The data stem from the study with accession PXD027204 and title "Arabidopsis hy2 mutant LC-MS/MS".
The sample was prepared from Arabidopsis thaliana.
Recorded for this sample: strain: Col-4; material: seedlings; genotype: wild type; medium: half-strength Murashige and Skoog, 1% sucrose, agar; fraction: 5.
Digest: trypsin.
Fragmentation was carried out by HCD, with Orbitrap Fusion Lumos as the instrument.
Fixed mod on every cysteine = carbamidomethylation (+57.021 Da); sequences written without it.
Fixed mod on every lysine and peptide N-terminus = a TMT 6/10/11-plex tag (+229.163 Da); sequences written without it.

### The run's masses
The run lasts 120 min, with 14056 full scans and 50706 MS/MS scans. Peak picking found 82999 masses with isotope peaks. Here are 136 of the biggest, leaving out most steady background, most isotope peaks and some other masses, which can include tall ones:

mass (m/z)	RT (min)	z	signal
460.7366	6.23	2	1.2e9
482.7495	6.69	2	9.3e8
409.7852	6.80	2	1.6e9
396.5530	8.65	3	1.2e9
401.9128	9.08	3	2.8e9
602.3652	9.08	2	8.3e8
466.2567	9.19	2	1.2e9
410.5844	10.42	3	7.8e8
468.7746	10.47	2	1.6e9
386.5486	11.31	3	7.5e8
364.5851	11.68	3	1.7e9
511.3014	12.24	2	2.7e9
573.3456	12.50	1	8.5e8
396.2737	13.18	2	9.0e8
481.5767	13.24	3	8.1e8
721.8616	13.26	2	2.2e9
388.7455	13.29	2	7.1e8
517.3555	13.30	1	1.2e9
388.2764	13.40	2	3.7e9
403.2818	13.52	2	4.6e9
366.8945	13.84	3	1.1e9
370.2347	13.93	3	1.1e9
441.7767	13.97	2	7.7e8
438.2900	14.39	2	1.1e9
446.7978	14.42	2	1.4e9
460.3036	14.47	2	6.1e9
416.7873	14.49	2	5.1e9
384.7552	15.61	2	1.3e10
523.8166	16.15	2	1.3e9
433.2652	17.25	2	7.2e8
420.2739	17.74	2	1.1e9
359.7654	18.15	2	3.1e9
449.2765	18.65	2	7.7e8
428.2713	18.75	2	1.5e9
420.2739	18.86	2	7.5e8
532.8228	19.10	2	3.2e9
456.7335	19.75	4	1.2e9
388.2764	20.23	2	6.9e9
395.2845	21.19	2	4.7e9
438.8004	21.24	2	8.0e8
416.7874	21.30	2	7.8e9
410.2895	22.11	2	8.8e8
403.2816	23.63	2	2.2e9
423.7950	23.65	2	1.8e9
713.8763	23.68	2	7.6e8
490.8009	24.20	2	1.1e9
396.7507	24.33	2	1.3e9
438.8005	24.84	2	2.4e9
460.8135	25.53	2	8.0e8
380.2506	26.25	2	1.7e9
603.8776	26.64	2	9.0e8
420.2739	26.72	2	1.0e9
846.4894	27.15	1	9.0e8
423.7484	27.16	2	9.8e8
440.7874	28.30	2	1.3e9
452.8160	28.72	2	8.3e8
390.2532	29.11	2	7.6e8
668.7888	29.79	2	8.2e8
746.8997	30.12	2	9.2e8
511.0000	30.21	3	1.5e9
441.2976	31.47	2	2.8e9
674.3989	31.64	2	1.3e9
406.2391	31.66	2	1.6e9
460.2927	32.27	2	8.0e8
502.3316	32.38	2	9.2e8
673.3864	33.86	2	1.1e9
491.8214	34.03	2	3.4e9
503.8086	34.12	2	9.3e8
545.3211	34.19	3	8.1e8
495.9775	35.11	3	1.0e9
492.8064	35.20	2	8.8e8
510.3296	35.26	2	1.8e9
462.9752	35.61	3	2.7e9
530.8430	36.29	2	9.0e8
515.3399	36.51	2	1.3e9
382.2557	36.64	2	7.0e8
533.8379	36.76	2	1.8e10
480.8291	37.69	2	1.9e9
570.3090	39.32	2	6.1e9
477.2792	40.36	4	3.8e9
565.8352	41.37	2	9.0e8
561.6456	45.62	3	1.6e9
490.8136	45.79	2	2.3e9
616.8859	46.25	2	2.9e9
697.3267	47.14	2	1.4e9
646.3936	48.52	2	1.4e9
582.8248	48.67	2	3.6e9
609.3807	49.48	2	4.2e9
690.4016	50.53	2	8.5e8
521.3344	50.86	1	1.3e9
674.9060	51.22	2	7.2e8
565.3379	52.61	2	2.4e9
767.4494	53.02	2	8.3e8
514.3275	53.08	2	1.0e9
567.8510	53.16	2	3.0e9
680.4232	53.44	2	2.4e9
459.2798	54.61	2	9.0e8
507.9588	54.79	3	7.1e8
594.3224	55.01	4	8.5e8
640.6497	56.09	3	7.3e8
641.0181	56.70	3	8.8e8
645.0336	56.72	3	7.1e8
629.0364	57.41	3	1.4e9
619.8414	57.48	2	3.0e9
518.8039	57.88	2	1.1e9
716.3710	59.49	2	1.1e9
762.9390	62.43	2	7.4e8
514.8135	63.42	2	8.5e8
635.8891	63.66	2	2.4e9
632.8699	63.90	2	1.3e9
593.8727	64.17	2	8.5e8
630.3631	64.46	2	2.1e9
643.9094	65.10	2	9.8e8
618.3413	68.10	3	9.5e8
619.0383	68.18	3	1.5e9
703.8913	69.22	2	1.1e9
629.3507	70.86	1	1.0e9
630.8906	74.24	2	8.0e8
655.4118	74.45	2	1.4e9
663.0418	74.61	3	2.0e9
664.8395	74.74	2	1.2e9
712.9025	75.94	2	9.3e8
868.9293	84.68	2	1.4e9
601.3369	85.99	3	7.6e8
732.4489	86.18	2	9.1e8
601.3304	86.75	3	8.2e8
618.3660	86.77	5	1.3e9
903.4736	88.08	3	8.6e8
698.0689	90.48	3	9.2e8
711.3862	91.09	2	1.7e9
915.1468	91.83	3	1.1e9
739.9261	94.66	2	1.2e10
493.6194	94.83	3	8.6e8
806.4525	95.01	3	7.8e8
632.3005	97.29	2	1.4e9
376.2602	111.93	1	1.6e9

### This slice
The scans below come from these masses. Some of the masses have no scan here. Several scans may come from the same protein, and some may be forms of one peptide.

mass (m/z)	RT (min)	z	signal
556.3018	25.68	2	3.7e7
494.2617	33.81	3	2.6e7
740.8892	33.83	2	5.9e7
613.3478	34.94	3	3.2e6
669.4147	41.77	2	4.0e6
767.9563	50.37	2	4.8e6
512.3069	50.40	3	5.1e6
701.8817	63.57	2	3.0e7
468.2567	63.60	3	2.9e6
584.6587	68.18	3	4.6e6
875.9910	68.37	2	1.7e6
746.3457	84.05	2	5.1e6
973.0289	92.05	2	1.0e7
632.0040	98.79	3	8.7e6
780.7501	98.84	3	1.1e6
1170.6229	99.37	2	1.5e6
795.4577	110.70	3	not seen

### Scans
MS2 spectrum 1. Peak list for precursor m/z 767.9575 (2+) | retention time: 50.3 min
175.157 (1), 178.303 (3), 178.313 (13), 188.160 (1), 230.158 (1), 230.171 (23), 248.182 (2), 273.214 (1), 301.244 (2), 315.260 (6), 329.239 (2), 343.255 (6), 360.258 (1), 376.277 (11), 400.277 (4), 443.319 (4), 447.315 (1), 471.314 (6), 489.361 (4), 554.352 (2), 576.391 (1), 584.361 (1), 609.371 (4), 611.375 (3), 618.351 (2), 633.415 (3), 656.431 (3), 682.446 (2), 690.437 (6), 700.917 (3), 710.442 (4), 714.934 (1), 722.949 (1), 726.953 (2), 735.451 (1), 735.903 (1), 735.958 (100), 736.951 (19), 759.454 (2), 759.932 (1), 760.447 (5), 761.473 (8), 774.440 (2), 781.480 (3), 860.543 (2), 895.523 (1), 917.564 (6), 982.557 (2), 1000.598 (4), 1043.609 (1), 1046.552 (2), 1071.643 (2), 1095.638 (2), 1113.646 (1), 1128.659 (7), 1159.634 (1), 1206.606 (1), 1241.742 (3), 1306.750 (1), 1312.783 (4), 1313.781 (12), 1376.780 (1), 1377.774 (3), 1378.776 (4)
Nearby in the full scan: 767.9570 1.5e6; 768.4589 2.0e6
Assignments: 376.277 (y1 +K); 489.361 (y2 +I); 576.391 (y3 +S); 633.415 (y4 +G); 690.437 (y5 +G); 761.473 (y6 +A); 860.543 (y7 +V); 917.564 (y8 +G); 343.255 (b1 +L); 400.277 (b2 +G); 471.314 (b3 +A); 618.351 (b4 +M(ox)); 774.440 (b6 +GV); 1046.552 (b10); 1159.634 (b11 +I); 1000.598 (y9-CH4SO); 1071.643 (y10-CH4SO); 1128.659 (y11-CH4SO); 554.352 (b4-CH4SO); 611.375 (b5-CH4SO); 710.442 (b6-CH4SO); 781.480 (b7-CH4SO); 895.523 (b9-CH4SO); 982.557 (b10-CH4SO); 1095.638 (b11-CH4SO); 315.260 (a1); 443.319 (a3); 735.958 (precursor-CH4SO 2+); 230.171 (cleaved tag)
Likeliest peptide: LGAM(ox)GVAGGSIK
Confidence: 99%
Protein: Acyl-coenzyme A oxidase 4, peroxisomal (ACX4, Q96329)

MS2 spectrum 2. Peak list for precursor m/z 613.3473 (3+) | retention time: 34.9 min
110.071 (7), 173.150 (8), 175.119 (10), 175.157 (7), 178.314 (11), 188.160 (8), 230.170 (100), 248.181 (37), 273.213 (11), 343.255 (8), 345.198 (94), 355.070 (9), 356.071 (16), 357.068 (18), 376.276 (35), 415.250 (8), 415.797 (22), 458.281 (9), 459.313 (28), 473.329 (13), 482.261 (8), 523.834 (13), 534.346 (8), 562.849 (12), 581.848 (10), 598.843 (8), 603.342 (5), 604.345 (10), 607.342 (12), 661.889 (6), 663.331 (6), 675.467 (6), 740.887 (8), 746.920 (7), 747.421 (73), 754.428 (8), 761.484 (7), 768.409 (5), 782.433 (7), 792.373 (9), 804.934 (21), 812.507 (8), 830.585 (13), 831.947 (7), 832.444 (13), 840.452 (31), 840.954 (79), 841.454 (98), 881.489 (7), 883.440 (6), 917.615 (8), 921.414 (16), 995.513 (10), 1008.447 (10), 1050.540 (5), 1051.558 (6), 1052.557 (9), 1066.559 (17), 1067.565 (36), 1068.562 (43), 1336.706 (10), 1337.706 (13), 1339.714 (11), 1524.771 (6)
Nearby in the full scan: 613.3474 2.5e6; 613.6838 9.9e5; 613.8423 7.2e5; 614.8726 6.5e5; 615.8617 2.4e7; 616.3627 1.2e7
Assignments: 376.276 (y1 +K); 830.585 (y3 +PK); 415.797 (y3 2+); 917.615 (y4 +S); 459.313 (y4 2+); 523.834 (y5 2+ +E); 661.889 (y7 2+ +FE); 747.421 (y9 2+ +GN); 345.198 (b1 +N(deam)); 663.331 (b4 +GNF); 792.373 (b5 +E); 921.414 (b6 +E); 1008.447 (b7 +S); 607.342 (precursor-H2O 3+); 230.170 (cleaved tag)
Likeliest peptide: N(deam)GNFEESPKK
Confidence: 99%
Protein: F17A17.37 protein (ATHA2-1, Q9SFB1)

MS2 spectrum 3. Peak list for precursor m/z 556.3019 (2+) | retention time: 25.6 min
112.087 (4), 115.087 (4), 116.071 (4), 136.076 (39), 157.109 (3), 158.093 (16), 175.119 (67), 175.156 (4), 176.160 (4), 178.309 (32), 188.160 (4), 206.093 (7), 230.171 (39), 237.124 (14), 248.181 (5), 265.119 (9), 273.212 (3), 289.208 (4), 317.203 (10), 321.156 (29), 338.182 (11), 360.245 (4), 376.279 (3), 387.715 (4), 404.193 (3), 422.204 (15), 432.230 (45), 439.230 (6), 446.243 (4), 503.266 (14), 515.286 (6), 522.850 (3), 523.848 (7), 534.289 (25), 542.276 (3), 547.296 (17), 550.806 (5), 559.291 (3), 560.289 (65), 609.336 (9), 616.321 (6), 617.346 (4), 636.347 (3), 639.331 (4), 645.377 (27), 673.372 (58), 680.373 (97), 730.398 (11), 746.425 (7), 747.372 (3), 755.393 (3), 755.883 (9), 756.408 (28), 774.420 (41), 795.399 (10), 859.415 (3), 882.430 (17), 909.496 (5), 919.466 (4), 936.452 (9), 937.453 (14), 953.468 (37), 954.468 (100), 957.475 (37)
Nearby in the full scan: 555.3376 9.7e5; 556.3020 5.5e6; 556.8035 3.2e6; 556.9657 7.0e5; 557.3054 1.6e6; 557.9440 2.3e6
Assignments: 175.119 (y1 +R); 338.182 (y2 +Y); 439.230 (y3 +T); 609.336 (y5 +GI); 680.373 (y6 +A); 795.399 (y7 +D); 317.203 (b1 +S); 432.230 (b2 +D); 503.266 (b3 +A); 560.289 (b4 +G); 673.372 (b5 +I); 774.420 (b6 +T); 157.109 (y1-H2O); 158.093 (y1-NH3); 321.156 (y2-NH3); 422.204 (y3-NH3); 542.276 (b4-H2O); 756.408 (b6-H2O); 919.466 (b7-H2O); 289.208 (a1); 645.377 (a5); 746.425 (a6); 547.296 (precursor-H2O 2+); 237.124 (int(TY-CO)); 265.119 (int(TY)); 112.087 (imm R-NH3); 136.076 (imm Y); 230.171 (cleaved tag)
Likeliest peptide: SDAGITYR
Confidence: 99%
Protein: 1,4-alpha-glucan-branching enzyme 2-2, chloroplastic/amyloplastic (SBE2.2, Q9LZS3)

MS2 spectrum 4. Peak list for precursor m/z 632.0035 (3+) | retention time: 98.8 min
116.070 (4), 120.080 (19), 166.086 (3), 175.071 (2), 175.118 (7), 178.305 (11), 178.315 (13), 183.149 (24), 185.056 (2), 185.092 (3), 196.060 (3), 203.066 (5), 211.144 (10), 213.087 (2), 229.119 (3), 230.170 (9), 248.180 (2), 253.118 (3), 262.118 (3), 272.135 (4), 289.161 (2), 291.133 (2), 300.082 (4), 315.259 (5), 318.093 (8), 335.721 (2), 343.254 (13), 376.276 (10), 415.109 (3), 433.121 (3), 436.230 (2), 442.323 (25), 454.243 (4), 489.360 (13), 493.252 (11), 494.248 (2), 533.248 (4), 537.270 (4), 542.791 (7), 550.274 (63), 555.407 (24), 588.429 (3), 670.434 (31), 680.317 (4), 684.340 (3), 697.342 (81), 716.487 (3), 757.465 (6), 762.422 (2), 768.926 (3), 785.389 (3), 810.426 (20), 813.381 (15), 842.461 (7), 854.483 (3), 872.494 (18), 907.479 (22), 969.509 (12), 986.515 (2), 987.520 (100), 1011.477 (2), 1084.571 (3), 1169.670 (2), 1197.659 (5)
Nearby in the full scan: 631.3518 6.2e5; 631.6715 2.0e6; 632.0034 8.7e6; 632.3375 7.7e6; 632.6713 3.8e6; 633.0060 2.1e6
Assignments: 175.118 (y1 +R); 289.161 (y2 +N); 436.230 (y3 +F); 493.252 (y4 +G); 550.274 (y5 +G); 697.342 (y6 +F); 810.426 (y7 +L); 907.479 (y8 +P); 454.243 (y8 2+); 343.254 (b1 +I); 442.323 (b2 +V); 555.407 (b3 +L); 670.434 (b4 +D); 757.465 (b5 +S); 872.494 (b6 +D); 987.520 (b7 +D); 1084.571 (b8 +P); 1197.659 (b9 +L); 272.135 (y2-NH3); 533.248 (y5-NH3); 680.317 (y6-NH3); 854.483 (b6-H2O); 969.509 (b7-H2O); 315.259 (a1); 1169.670 (a9); 175.071 (int(DS-CO)); 183.149 (int(PL-CO)); 185.056 (int(DS-H2O)); 185.092 (int(DP-CO)); 203.066 (int(DS)); 211.144 (int(PL)); 213.087 (int(DP)); 229.119 (int(LD)); 262.118 (int(FN)); 300.082 (int(DSD-H2O)); 318.093 (int(DSD)); 433.121 (int(DSDD)); 120.080 (imm F); 230.170 (cleaved tag)
Likeliest peptide: IVLDSDDPLFGGFNR
Confidence: 99%
Protein: 1,4-alpha-glucan-branching enzyme 2-2, chloroplastic/amyloplastic (SBE2.2, Q9LZS3)

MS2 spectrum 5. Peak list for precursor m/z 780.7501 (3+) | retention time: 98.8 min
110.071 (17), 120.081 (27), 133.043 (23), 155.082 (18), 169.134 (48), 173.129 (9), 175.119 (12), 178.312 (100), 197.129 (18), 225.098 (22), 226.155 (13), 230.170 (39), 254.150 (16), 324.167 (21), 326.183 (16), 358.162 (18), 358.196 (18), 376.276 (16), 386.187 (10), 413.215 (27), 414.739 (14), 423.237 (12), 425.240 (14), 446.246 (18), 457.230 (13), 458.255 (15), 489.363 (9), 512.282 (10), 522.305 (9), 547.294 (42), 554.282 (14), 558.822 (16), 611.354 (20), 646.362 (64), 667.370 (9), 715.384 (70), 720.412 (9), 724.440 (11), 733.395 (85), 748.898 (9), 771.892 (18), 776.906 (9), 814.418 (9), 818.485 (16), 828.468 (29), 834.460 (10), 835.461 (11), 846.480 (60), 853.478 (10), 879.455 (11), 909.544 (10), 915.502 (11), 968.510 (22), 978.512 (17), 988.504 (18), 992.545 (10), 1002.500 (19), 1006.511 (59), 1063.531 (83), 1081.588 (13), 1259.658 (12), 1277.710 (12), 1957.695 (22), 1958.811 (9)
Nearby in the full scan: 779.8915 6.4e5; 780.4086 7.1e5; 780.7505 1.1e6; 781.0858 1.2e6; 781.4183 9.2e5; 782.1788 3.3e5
Assignments: 326.183 (y3 +HVA); 413.215 (y4 +S); 512.282 (y5 +V); 611.354 (y6 +V); 724.440 (y7 +I); 853.478 (y8 +E); 968.510 (y9 +D); 1081.588 (y10 +I); 1277.710 (y12 +PV); 446.246 (b2 +TD); 547.294 (b3 +T); 646.362 (b4 +V); 733.395 (b5 +S); 846.480 (b6 +L); 1006.511 (b7 +C); 1063.531 (b8 +G); 1259.658 (b10 +PV); 835.461 (y8-H2O); 715.384 (b5-H2O); 828.468 (b6-H2O); 988.504 (b7-H2O); 818.485 (a6); 978.512 (a7); 155.082 (int(GP)); 169.134 (int(PV-CO)); 197.129 (int(PV)); 225.098 (int(SH)); 254.150 (int(GPV)); 324.167 (int(VSH)); 358.162 (int(IDE)); 423.237 (int(VVSH)); 425.240 (int(PVID)); 457.230 (int(VIDE)); 554.282 (int(PVIDE)); 667.370 (int(PVIDEI)); 110.071 (imm H); 133.043 (imm C(cam)); 230.170 (cleaved tag)
Likeliest peptide: TDTVSLCGPVIDEIVVSHVA
Confidence: 99%
Protein: F17A17.37 protein (ATHA2-1, Q9SFB1)

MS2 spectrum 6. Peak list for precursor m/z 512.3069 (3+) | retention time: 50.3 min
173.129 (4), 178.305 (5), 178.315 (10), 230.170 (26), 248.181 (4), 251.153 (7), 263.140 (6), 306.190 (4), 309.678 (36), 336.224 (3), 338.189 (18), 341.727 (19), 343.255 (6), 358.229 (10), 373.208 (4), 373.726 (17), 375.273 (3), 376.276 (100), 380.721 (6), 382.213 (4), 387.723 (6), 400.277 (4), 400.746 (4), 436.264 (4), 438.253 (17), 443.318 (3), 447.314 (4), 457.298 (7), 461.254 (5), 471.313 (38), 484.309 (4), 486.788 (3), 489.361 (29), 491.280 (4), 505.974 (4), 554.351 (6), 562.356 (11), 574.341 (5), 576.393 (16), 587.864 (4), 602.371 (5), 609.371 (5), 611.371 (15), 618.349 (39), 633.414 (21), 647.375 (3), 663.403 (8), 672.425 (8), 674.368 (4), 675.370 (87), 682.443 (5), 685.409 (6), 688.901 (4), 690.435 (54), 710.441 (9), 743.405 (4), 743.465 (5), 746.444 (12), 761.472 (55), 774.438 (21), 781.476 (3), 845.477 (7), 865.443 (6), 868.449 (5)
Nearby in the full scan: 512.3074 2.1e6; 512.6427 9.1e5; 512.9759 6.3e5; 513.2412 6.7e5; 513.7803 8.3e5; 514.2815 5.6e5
Same neutral mass as scan 1, at another charge and at about the same time. The peaks in common include scan 1's b4, b6, y1, y2, y3, y4, y5 and y6.
Assignments: 376.276 (y1 +K); 489.361 (y2 +I); 576.393 (y3 +S); 633.414 (y4 +G); 690.435 (y5 +G); 761.472 (y6 +A); 343.255 (b1 +L); 400.277 (b2 +G); 471.313 (b3 +A); 618.349 (b4 +M(ox)); 675.370 (b5 +G); 774.438 (b6 +V); 845.477 (b7 +A); 672.425 (y5-H2O); 743.465 (y6-H2O); 554.351 (b4-CH4SO); 611.371 (b5-CH4SO); 710.441 (b6-CH4SO); 781.476 (b7-CH4SO); 443.318 (a3); 647.375 (a5); 746.444 (a6); 230.170 (cleaved tag)
Likeliest peptide: LGAM(ox)GVAGGSIK
Confidence: 99%
Protein: Acyl-coenzyme A oxidase 4, peroxisomal (ACX4, Q96329)

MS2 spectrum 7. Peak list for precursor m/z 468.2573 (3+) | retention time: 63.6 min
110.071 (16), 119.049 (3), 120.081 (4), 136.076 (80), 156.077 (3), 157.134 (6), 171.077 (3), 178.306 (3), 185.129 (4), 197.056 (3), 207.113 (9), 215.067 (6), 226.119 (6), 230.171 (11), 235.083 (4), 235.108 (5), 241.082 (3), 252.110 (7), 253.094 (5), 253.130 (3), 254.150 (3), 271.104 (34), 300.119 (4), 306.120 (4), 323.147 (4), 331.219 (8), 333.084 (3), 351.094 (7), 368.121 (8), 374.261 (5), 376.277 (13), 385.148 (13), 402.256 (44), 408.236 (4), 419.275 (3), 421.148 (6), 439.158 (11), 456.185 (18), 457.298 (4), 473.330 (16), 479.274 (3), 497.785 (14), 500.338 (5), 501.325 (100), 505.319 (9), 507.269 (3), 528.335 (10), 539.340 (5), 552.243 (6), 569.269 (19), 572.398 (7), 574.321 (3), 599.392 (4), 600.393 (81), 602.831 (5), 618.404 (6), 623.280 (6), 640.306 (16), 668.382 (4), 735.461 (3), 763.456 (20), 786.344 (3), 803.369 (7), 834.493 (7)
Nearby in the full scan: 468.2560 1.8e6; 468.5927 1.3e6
Assignments: 271.104 (y2 +HD); 385.148 (y3 +N); 456.185 (y4 +A); 569.269 (y5 +L); 640.306 (y6 +A); 803.369 (y7 +Y); 331.219 (b1 +T); 402.256 (b2 +A); 501.325 (b3 +V); 600.393 (b4 +V); 763.456 (b5 +Y); 834.493 (b6 +A); 253.094 (y2-H2O); 368.121 (y3-NH3); 439.158 (y4-NH3); 552.243 (y5-NH3); 623.280 (y6-NH3); 786.344 (y7-NH3); 374.261 (a2); 473.330 (a3); 572.398 (a4); 735.461 (a5); 157.134 (int(AL-CO)); 185.129 (int(AL)); 207.113 (int(YA-CO)); 235.108 (int(YA)); 252.110 (int(NH)); 323.147 (int(ANH)); 110.071 (imm H); 136.076 (imm Y); 230.171 (cleaved tag)
Likeliest peptide: TAVVYALANHD
Confidence: 99%
Protein: 1,4-alpha-glucan-branching enzyme 2-2, chloroplastic/amyloplastic (SBE2.2, Q9LZS3)

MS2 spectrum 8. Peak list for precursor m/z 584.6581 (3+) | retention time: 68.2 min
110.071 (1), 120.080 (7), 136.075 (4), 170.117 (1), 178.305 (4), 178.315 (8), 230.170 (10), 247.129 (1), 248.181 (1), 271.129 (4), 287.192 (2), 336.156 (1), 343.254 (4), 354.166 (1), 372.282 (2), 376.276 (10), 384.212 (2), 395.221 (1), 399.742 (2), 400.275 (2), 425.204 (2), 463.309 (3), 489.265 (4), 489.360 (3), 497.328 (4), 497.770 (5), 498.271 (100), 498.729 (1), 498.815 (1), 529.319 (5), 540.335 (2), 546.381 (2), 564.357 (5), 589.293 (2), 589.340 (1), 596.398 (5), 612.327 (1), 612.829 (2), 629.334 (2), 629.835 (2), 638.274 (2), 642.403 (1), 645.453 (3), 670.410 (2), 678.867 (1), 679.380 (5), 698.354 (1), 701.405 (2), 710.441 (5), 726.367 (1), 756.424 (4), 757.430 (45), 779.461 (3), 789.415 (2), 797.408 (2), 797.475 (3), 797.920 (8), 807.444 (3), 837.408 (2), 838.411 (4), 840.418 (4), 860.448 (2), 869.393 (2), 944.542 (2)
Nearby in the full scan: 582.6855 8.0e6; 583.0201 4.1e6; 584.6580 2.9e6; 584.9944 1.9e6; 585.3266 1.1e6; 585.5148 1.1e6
Assignments: 376.276 (y1 +K); 463.309 (y2 +S); 564.357 (y3 +T); 679.380 (y4 +D); 343.254 (b1 +L); 497.328 (b3 +PG); 596.398 (b4 +V); 710.441 (b5 +N); 797.475 (b6 +S); 944.542 (b7 +F); 779.461 (b6-H2O); 120.080 (imm F); 230.170 (cleaved tag)
Likeliest peptide: LPGVNSFQ(deam)DTSK
Confidence: 75%
Other contenders: LPGVNSFQDTSK at M+1 (15%)
Protein: Acyl-coenzyme A oxidase 4, peroxisomal (ACX4, Q96329)

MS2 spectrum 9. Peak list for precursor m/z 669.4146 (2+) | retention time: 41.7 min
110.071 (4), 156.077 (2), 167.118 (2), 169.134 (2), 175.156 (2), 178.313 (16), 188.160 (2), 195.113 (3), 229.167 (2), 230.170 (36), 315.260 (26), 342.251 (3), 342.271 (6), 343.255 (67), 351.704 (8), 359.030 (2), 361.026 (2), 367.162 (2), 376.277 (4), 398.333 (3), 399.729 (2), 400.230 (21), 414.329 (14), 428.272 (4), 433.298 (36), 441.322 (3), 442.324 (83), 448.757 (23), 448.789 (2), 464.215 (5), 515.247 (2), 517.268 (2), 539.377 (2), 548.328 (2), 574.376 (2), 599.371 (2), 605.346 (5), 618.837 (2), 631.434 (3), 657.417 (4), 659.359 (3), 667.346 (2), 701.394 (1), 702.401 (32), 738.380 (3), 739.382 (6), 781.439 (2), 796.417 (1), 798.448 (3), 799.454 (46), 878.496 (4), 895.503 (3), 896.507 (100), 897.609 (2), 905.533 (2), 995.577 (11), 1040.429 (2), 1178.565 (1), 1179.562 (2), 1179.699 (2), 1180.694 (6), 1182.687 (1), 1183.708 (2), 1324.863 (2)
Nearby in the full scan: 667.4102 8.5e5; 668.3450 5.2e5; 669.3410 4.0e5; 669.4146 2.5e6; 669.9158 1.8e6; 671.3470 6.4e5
Assignments: 376.277 (y1 +K); 433.298 (y2 +G); 548.328 (y3 +D); 605.346 (y4 +G); 702.401 (y5 +P); 351.704 (y5 2+); 799.454 (y6 +P); 400.230 (y6 2+); 896.507 (y7 +P); 448.757 (y7 2+); 995.577 (y8 +V); 343.255 (b1 +I); 442.324 (b2 +V); 539.377 (b3 +P); 905.533 (b7); 781.439 (y6-H2O); 878.496 (y7-H2O); 315.260 (a1); 414.329 (a2); 167.118 (int(PP-CO)); 195.113 (int(PP)); 367.162 (int(PPGD)); 464.215 (int(PPPGD)); 230.170 (cleaved tag)
Likeliest peptide: IVPPPGDGK
Confidence: 99%
Protein: 1,4-alpha-glucan-branching enzyme 2-2, chloroplastic/amyloplastic (SBE2.2, Q9LZS3)

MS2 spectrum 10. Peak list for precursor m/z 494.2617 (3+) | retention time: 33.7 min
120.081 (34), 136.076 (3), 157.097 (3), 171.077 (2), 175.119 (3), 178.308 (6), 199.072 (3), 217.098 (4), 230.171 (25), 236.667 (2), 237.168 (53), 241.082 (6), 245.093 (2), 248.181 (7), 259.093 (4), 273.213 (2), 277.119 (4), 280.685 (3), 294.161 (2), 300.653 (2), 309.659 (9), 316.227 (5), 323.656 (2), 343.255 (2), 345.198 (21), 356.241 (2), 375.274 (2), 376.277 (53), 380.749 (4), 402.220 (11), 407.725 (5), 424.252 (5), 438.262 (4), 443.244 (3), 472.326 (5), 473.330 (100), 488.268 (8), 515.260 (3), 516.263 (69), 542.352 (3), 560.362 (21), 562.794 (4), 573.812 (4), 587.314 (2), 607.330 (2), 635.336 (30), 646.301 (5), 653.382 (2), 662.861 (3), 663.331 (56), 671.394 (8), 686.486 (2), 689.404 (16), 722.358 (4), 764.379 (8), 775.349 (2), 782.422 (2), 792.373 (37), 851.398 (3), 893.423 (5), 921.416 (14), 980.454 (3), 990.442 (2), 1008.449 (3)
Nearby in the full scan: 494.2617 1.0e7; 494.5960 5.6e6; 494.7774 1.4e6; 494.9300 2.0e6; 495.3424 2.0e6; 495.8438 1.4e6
Against scan 2, the neutral mass is about 357.26 Da lighter. The peaks in common include scan 2's b1, b4, b5, b6, b7 and y1. Moved by the same mass, divided by the ion's charge: scan 2's y3 to 473.330 (y2 here), y3 2+ to 237.168 (y2 2+ here), y4 to 560.362 (y3 here), y4 2+ to 280.685 (y3 2+ here).
Assignments: 376.277 (y1 +K); 473.330 (y2 +P); 237.168 (y2 2+); 560.362 (y3 +S); 280.685 (y3 2+); 689.404 (y4 +E); 345.198 (b1 +N(deam)); 402.220 (b2 +G); 516.263 (b3 +N); 663.331 (b4 +F); 792.373 (b5 +E); 921.416 (b6 +E); 1008.449 (b7 +S); 542.352 (y3-H2O); 671.394 (y4-H2O); 646.301 (b4-NH3); 775.349 (b5-NH3); 990.442 (b7-H2O); 488.268 (a3); 635.336 (a4); 764.379 (a5); 893.423 (a6); 980.454 (a7); 241.082 (int(EE-H2O)); 259.093 (int(EE)); 277.119 (int(FE)); 120.081 (imm F); 230.171 (cleaved tag)
Likeliest peptide: N(deam)GNFEESPK
Confidence: 99%
Protein: F17A17.37 protein (ATHA2-1, Q9SFB1)

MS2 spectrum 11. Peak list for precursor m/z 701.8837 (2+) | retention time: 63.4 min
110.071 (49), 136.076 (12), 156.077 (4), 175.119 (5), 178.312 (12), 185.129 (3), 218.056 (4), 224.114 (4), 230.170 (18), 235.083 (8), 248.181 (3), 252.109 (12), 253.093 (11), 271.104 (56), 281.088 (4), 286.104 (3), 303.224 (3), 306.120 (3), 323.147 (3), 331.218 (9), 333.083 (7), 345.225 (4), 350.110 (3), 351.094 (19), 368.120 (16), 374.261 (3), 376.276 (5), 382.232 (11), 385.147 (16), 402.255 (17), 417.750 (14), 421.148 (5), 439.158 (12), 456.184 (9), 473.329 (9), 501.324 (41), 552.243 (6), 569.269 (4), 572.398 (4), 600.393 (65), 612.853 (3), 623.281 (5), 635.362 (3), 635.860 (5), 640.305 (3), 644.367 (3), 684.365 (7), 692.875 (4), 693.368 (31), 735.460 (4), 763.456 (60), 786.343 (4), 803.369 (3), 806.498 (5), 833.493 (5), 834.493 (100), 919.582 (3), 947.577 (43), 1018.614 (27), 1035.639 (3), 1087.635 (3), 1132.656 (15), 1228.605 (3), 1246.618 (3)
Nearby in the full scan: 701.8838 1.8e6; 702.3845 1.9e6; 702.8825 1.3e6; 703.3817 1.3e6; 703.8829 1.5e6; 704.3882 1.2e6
Same neutral mass as scan 7, in a different charge state and at about the same time. Recurring here: scan 7's b5, b6, y2, y3, y4, y5, y6 and y7.
Assignments: 271.104 (y2 +HD); 385.147 (y3 +N); 456.184 (y4 +A); 569.269 (y5 +L); 640.305 (y6 +A); 803.369 (y7 +Y); 331.218 (b1 +T); 402.255 (b2 +A); 501.324 (b3 +V); 600.393 (b4 +V); 763.456 (b5 +Y); 834.493 (b6 +A); 947.577 (b7 +L); 1018.614 (b8 +A); 1132.656 (b9 +N); 635.362 (b10 2+ +H); 253.093 (y2-H2O); 368.120 (y3-NH3); 439.158 (y4-NH3); 552.243 (y5-NH3); 623.281 (y6-NH3); 786.343 (y7-NH3); 303.224 (a1); 374.261 (a2); 473.329 (a3); 572.398 (a4); 735.460 (a5); 806.498 (a6); 919.582 (a7); 692.875 (precursor-H2O 2+); 693.368 (precursor-NH3 2+); 185.129 (int(AL)); 224.114 (int(NH-CO)); 252.109 (int(NH)); 323.147 (int(ANH)); 110.071 (imm H); 136.076 (imm Y); 230.170 (cleaved tag)
Likeliest peptide: TAVVYALANHD
Confidence: 99%
Protein: 1,4-alpha-glucan-branching enzyme 2-2, chloroplastic/amyloplastic (SBE2.2, Q9LZS3)

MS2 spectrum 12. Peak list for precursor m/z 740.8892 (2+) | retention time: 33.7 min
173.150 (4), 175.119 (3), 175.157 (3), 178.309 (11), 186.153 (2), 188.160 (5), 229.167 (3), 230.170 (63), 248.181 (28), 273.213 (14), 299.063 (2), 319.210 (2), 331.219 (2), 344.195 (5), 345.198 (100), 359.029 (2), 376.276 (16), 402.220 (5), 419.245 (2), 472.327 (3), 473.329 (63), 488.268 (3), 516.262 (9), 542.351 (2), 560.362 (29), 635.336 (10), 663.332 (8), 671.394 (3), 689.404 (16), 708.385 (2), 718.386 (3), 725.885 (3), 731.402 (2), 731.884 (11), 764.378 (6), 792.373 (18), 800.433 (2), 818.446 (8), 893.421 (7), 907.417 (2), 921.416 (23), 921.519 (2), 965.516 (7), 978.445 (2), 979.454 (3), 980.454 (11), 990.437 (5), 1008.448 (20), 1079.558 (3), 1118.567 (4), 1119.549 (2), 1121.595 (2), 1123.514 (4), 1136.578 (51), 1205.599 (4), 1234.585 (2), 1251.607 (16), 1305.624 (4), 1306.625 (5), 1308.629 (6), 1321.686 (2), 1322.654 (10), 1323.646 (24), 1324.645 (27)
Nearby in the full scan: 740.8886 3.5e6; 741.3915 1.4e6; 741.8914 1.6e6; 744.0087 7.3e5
The same neutral mass as scan 10, in a different charge state and at about the same time. Recurring here: that scan's b4, b5, b6, b7, y1, y2, y3 and y4.
Assignments: 376.276 (y1 +K); 473.329 (y2 +P); 560.362 (y3 +S); 689.404 (y4 +E); 818.446 (y5 +E); 965.516 (y6 +F); 1079.558 (y7 +N); 1136.578 (y8 +G); 345.198 (b1 +N(deam)); 402.220 (b2 +G); 516.262 (b3 +N); 663.332 (b4 +F); 792.373 (b5 +E); 921.416 (b6 +E); 1008.448 (b7 +S); 542.351 (y3-H2O); 671.394 (y4-H2O); 800.433 (y5-H2O); 1118.567 (y8-H2O); 1119.549 (y8-NH3); 990.437 (b7-H2O); 488.268 (a3); 635.336 (a4); 764.378 (a5); 893.421 (a6); 980.454 (a7); 731.884 (precursor-H2O 2+); 230.170 (cleaved tag)
Likeliest peptide: N(deam)GNFEESPK
Confidence: 99%
Protein: F17A17.37 protein (ATHA2-1, Q9SFB1)

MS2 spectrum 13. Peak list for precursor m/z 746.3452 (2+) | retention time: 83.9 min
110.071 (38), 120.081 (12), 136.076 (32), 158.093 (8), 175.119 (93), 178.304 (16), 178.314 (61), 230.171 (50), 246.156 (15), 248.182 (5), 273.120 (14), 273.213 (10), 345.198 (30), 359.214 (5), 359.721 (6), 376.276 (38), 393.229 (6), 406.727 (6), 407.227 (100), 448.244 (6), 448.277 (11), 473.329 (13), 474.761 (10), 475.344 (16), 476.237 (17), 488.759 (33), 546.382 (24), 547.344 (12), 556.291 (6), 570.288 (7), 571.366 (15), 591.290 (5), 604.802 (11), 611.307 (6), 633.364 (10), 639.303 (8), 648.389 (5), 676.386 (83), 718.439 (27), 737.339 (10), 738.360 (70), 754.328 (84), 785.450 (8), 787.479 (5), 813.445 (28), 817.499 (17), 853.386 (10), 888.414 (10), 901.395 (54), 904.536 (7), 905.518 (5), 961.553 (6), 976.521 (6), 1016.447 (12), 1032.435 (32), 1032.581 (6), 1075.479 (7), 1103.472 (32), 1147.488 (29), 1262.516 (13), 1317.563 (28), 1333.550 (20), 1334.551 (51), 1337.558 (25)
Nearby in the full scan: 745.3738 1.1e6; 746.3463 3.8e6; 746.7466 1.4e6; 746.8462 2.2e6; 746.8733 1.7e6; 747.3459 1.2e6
Assignments: 175.119 (y1 +R); 591.290 (y5); 738.360 (y6 +F); 853.386 (y7 +D); 1016.447 (y8 +Y); 1147.488 (y9 +M); 345.198 (b1 +D); 476.237 (b2 +M); 639.303 (b3 +Y); 754.328 (b4 +D); 901.395 (b5 +F); 1032.435 (b6 +M); 1103.472 (b7 +A); 1317.563 (b9 +VD); 158.093 (y1-NH3); 273.120 (y2-NH3); 448.244 (a2); 611.307 (a3); 1075.479 (a7); 737.339 (precursor-H2O 2+); 120.081 (imm F); 136.076 (imm Y); 230.171 (cleaved tag)
Likeliest peptide: DMYDFMAVDR
Confidence: 99%
Protein: 1,4-alpha-glucan-branching enzyme 2-2, chloroplastic/amyloplastic (SBE2.2, Q9LZS3) (or a close relative)
Probable second peptide in the scan: EIVFVSGATEANNMAVK (3+), giving 376.276 (y1); 475.344 (y2); 546.382 (y3); 571.366 (b3); 817.499 (b5); 904.536 (b6); 961.553 (b7)

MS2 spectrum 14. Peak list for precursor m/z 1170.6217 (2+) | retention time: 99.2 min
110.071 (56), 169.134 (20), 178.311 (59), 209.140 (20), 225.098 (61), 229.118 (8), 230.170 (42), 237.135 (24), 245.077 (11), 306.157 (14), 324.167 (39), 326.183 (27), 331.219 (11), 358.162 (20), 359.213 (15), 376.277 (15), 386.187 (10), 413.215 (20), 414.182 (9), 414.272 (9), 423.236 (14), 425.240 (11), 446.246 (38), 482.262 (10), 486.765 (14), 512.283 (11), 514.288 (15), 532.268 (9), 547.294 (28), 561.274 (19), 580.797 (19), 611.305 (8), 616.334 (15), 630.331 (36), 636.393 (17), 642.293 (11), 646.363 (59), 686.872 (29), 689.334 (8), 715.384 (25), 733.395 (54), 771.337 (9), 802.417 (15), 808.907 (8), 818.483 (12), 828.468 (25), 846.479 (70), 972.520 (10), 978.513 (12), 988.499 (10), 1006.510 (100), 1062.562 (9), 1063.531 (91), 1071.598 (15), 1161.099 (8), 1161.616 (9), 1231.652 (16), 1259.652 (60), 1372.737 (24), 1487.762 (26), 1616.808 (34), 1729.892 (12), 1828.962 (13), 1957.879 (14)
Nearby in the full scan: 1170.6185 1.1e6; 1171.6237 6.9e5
Same neutral mass as scan 5, in a different charge state and at about the same time. Recurring here: scan 5's b5, b6, b7, b8, b10, y3, y4 and y5.
Assignments: 326.183 (y3 +HVA); 413.215 (y4 +S); 512.283 (y5 +V); 331.219 (b1 +T); 446.246 (b2 +D); 547.294 (b3 +T); 646.363 (b4 +V); 733.395 (b5 +S); 846.479 (b6 +L); 1006.510 (b7 +C); 1063.531 (b8 +G); 1259.652 (b10 +PV); 1372.737 (b11 +I); 1487.762 (b12 +D); 1616.808 (b13 +E); 1729.892 (b14 +I); 1828.962 (b15 +V); 715.384 (b5-H2O); 828.468 (b6-H2O); 988.499 (b7-H2O); 818.483 (a6); 978.513 (a7); 1231.652 (a10); 1161.616 (precursor-H2O 2+); 209.140 (int(HV-CO)); 225.098 (int(SH)); 229.118 (int(ID)); 237.135 (int(HV)); 245.077 (int(DE)); 306.157 (int(VSH-H2O)); 324.167 (int(VSH)); 358.162 (int(IDE)); 414.182 (int(CGPV)); 423.236 (int(VVSH)); 425.240 (int(PVID)); 110.071 (imm H); 230.170 (cleaved tag)
Likeliest peptide: TDTVSLCGPVIDEIVVSHVA
Confidence: 99%
Protein: F17A17.37 protein (ATHA2-1, Q9SFB1)
Probable second peptide in the scan: SEDGAIWLSPSMLSPYK (2+), giving 376.277 (y1); 561.274 (b3); 636.393 (y3); 689.334 (b5); 802.417 (b6)

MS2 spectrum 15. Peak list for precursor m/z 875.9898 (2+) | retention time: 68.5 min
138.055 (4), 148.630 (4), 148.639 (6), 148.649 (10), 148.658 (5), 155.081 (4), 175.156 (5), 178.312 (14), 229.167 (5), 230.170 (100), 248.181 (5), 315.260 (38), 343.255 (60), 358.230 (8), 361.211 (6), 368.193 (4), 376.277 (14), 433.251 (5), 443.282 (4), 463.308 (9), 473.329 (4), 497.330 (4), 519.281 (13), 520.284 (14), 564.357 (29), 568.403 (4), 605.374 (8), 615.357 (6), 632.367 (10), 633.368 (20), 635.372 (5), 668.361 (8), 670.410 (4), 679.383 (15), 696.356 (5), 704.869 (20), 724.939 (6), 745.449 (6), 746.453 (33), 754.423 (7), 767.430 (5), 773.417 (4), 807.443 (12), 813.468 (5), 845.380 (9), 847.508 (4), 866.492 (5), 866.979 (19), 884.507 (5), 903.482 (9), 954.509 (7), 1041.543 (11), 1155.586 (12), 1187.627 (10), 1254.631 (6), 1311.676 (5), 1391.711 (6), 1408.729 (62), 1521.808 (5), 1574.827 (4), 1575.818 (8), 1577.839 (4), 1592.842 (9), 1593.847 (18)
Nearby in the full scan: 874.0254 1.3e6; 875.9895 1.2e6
Assignments: 376.277 (y1 +K); 463.308 (y2 +S); 564.357 (y3 +T); 679.383 (y4 +D); 807.443 (y5 +Q); 954.509 (y6 +F); 1041.543 (y7 +S); 1155.586 (y8 +N); 1311.676 (y10 +GV); 1408.729 (y11 +P); 704.869 (y11 2+); 343.255 (b1 +L); 497.330 (b3 +PG); 1187.627 (b9); 1391.711 (y11-NH3); 696.356 (y11-NH3 2+); 315.260 (a1); 866.979 (precursor-H2O 2+); 155.081 (int(PG)); 368.193 (int(PGVN)); 230.170 (cleaved tag)
Likeliest peptide: LPGVNSFQDTSK
Confidence: 99%
Protein: Acyl-coenzyme A oxidase 4, peroxisomal (ACX4, Q96329)

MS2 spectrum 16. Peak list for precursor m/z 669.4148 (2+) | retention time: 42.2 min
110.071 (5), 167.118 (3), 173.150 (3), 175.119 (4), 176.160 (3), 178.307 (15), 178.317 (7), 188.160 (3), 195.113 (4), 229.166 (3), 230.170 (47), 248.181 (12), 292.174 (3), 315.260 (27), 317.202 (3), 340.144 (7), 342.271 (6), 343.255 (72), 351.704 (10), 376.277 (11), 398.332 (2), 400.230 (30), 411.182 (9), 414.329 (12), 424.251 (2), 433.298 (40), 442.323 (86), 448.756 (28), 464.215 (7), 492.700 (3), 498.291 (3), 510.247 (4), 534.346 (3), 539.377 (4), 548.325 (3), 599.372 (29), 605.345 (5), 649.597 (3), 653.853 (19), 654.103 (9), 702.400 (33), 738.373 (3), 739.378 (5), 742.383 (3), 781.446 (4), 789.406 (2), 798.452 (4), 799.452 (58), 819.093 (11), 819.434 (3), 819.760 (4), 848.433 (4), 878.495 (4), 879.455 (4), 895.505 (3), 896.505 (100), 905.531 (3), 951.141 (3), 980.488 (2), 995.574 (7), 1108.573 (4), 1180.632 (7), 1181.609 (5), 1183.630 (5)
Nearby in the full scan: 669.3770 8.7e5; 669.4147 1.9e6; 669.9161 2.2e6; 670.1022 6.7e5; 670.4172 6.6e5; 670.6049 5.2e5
Same precursor as scan 9. The peaks in common include scan 9's y4, y5, y5 2+, y6, y6 2+, y7, y7 2+ and y8.
Assignments: 376.277 (y1 +K); 433.298 (y2 +G); 548.325 (y3 +D); 605.345 (y4 +G); 702.400 (y5 +P); 351.704 (y5 2+); 799.452 (y6 +P); 400.230 (y6 2+); 896.505 (y7 +P); 448.756 (y7 2+); 995.574 (y8 +V); 498.291 (y8 2+); 343.255 (b1 +I); 442.323 (b2 +V); 539.377 (b3 +P); 905.531 (b7); 781.446 (y6-H2O); 878.495 (y7-H2O); 315.260 (a1); 414.329 (a2); 167.118 (int(PP-CO)); 195.113 (int(PP)); 464.215 (int(PPPGD)); 230.170 (cleaved tag)
Likeliest peptide: IVPPPGDGK
Confidence: 99%
Protein: 1,4-alpha-glucan-branching enzyme 2-2, chloroplastic/amyloplastic (SBE2.2, Q9LZS3)

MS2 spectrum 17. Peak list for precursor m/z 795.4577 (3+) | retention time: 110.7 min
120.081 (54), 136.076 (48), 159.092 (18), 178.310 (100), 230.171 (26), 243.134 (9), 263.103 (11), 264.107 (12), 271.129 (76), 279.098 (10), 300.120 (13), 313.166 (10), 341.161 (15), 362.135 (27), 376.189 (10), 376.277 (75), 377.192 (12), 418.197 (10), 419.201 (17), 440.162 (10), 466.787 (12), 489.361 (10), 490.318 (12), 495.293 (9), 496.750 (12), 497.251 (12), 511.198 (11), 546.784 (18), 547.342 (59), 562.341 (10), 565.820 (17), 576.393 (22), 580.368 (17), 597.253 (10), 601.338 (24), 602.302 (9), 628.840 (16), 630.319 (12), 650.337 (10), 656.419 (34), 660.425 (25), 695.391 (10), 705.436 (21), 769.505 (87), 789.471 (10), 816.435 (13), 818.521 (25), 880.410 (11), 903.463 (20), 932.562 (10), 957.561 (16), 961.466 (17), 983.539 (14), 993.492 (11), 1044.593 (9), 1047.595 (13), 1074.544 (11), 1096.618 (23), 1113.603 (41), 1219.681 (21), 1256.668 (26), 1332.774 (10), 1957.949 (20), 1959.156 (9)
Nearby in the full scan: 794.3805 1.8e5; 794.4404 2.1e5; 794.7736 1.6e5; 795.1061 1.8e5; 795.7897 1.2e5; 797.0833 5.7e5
Assignments: 376.277 (y1 +K); 489.361 (y2 +L); 576.393 (y3 +S); 705.436 (y4 +E); 818.521 (y5 +I); 602.302 (b3 +QED); 816.435 (b5 +LT); 903.463 (b6 +S); 1113.603 (b8 +PL); 159.092 (imm W); 230.171 (cleaved tag)
Likeliest peptide: QEDLTSPLPGWIIESLK
Confidence: 99%
Protein: F17A17.37 protein (ATHA2-1, Q9SFB1)

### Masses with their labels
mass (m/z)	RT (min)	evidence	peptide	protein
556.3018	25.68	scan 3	SDAGITYR	SBE2.2
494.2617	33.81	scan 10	N(deam)GNFEESPK	ATHA2-1
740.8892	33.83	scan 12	N(deam)GNFEESPK	ATHA2-1
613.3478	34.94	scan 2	N(deam)GNFEESPKK	ATHA2-1
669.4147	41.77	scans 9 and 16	IVPPPGDGK	SBE2.2
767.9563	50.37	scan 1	LGAM(ox)GVAGGSIK	ACX4
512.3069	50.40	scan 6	LGAM(ox)GVAGGSIK	ACX4
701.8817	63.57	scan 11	TAVVYALANHD	SBE2.2
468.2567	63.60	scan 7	TAVVYALANHD	SBE2.2
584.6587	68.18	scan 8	LPGVNSFQ(deam)DTSK (uncertain)	ACX4
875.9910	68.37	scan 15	LPGVNSFQDTSK	ACX4
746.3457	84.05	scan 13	DMYDFMAVDR	SBE2.2 (or a close relative)
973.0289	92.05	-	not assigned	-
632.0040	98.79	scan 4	IVLDSDDPLFGGFNR	SBE2.2
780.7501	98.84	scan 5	TDTVSLCGPVIDEIVVSHVA	ATHA2-1
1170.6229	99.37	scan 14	TDTVSLCGPVIDEIVVSHVA	ATHA2-1
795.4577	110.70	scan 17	QEDLTSPLPGWIIESLK	ATHA2-1

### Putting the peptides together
- Scans 1, 6, 8 and 15: 2 peptides of Acyl-coenzyme A oxidase 4, peroxisomal (ACX4, Q96329). These scans cover residues 95-106 and 271-282 of its 436 residues.
- Scans 2, 5, 10, 12, 14 and 17: 4 peptides of F17A17.37 protein (ATHA2-1, Q9SFB1). These scans cover residues 31-40, 221-237 and 346-365 of its 365 residues.
- Scans 3, 4, 7, 9, 11, 13 and 16: 5 peptides of 1,4-alpha-glucan-branching enzyme 2-2, chloroplastic/amyloplastic (SBE2.2, Q9LZS3). These scans cover residues 115-123, 175-182, 591-600, 752-766 and 795-805 of its 805 residues. 1 of the peptides could also come from a close relative.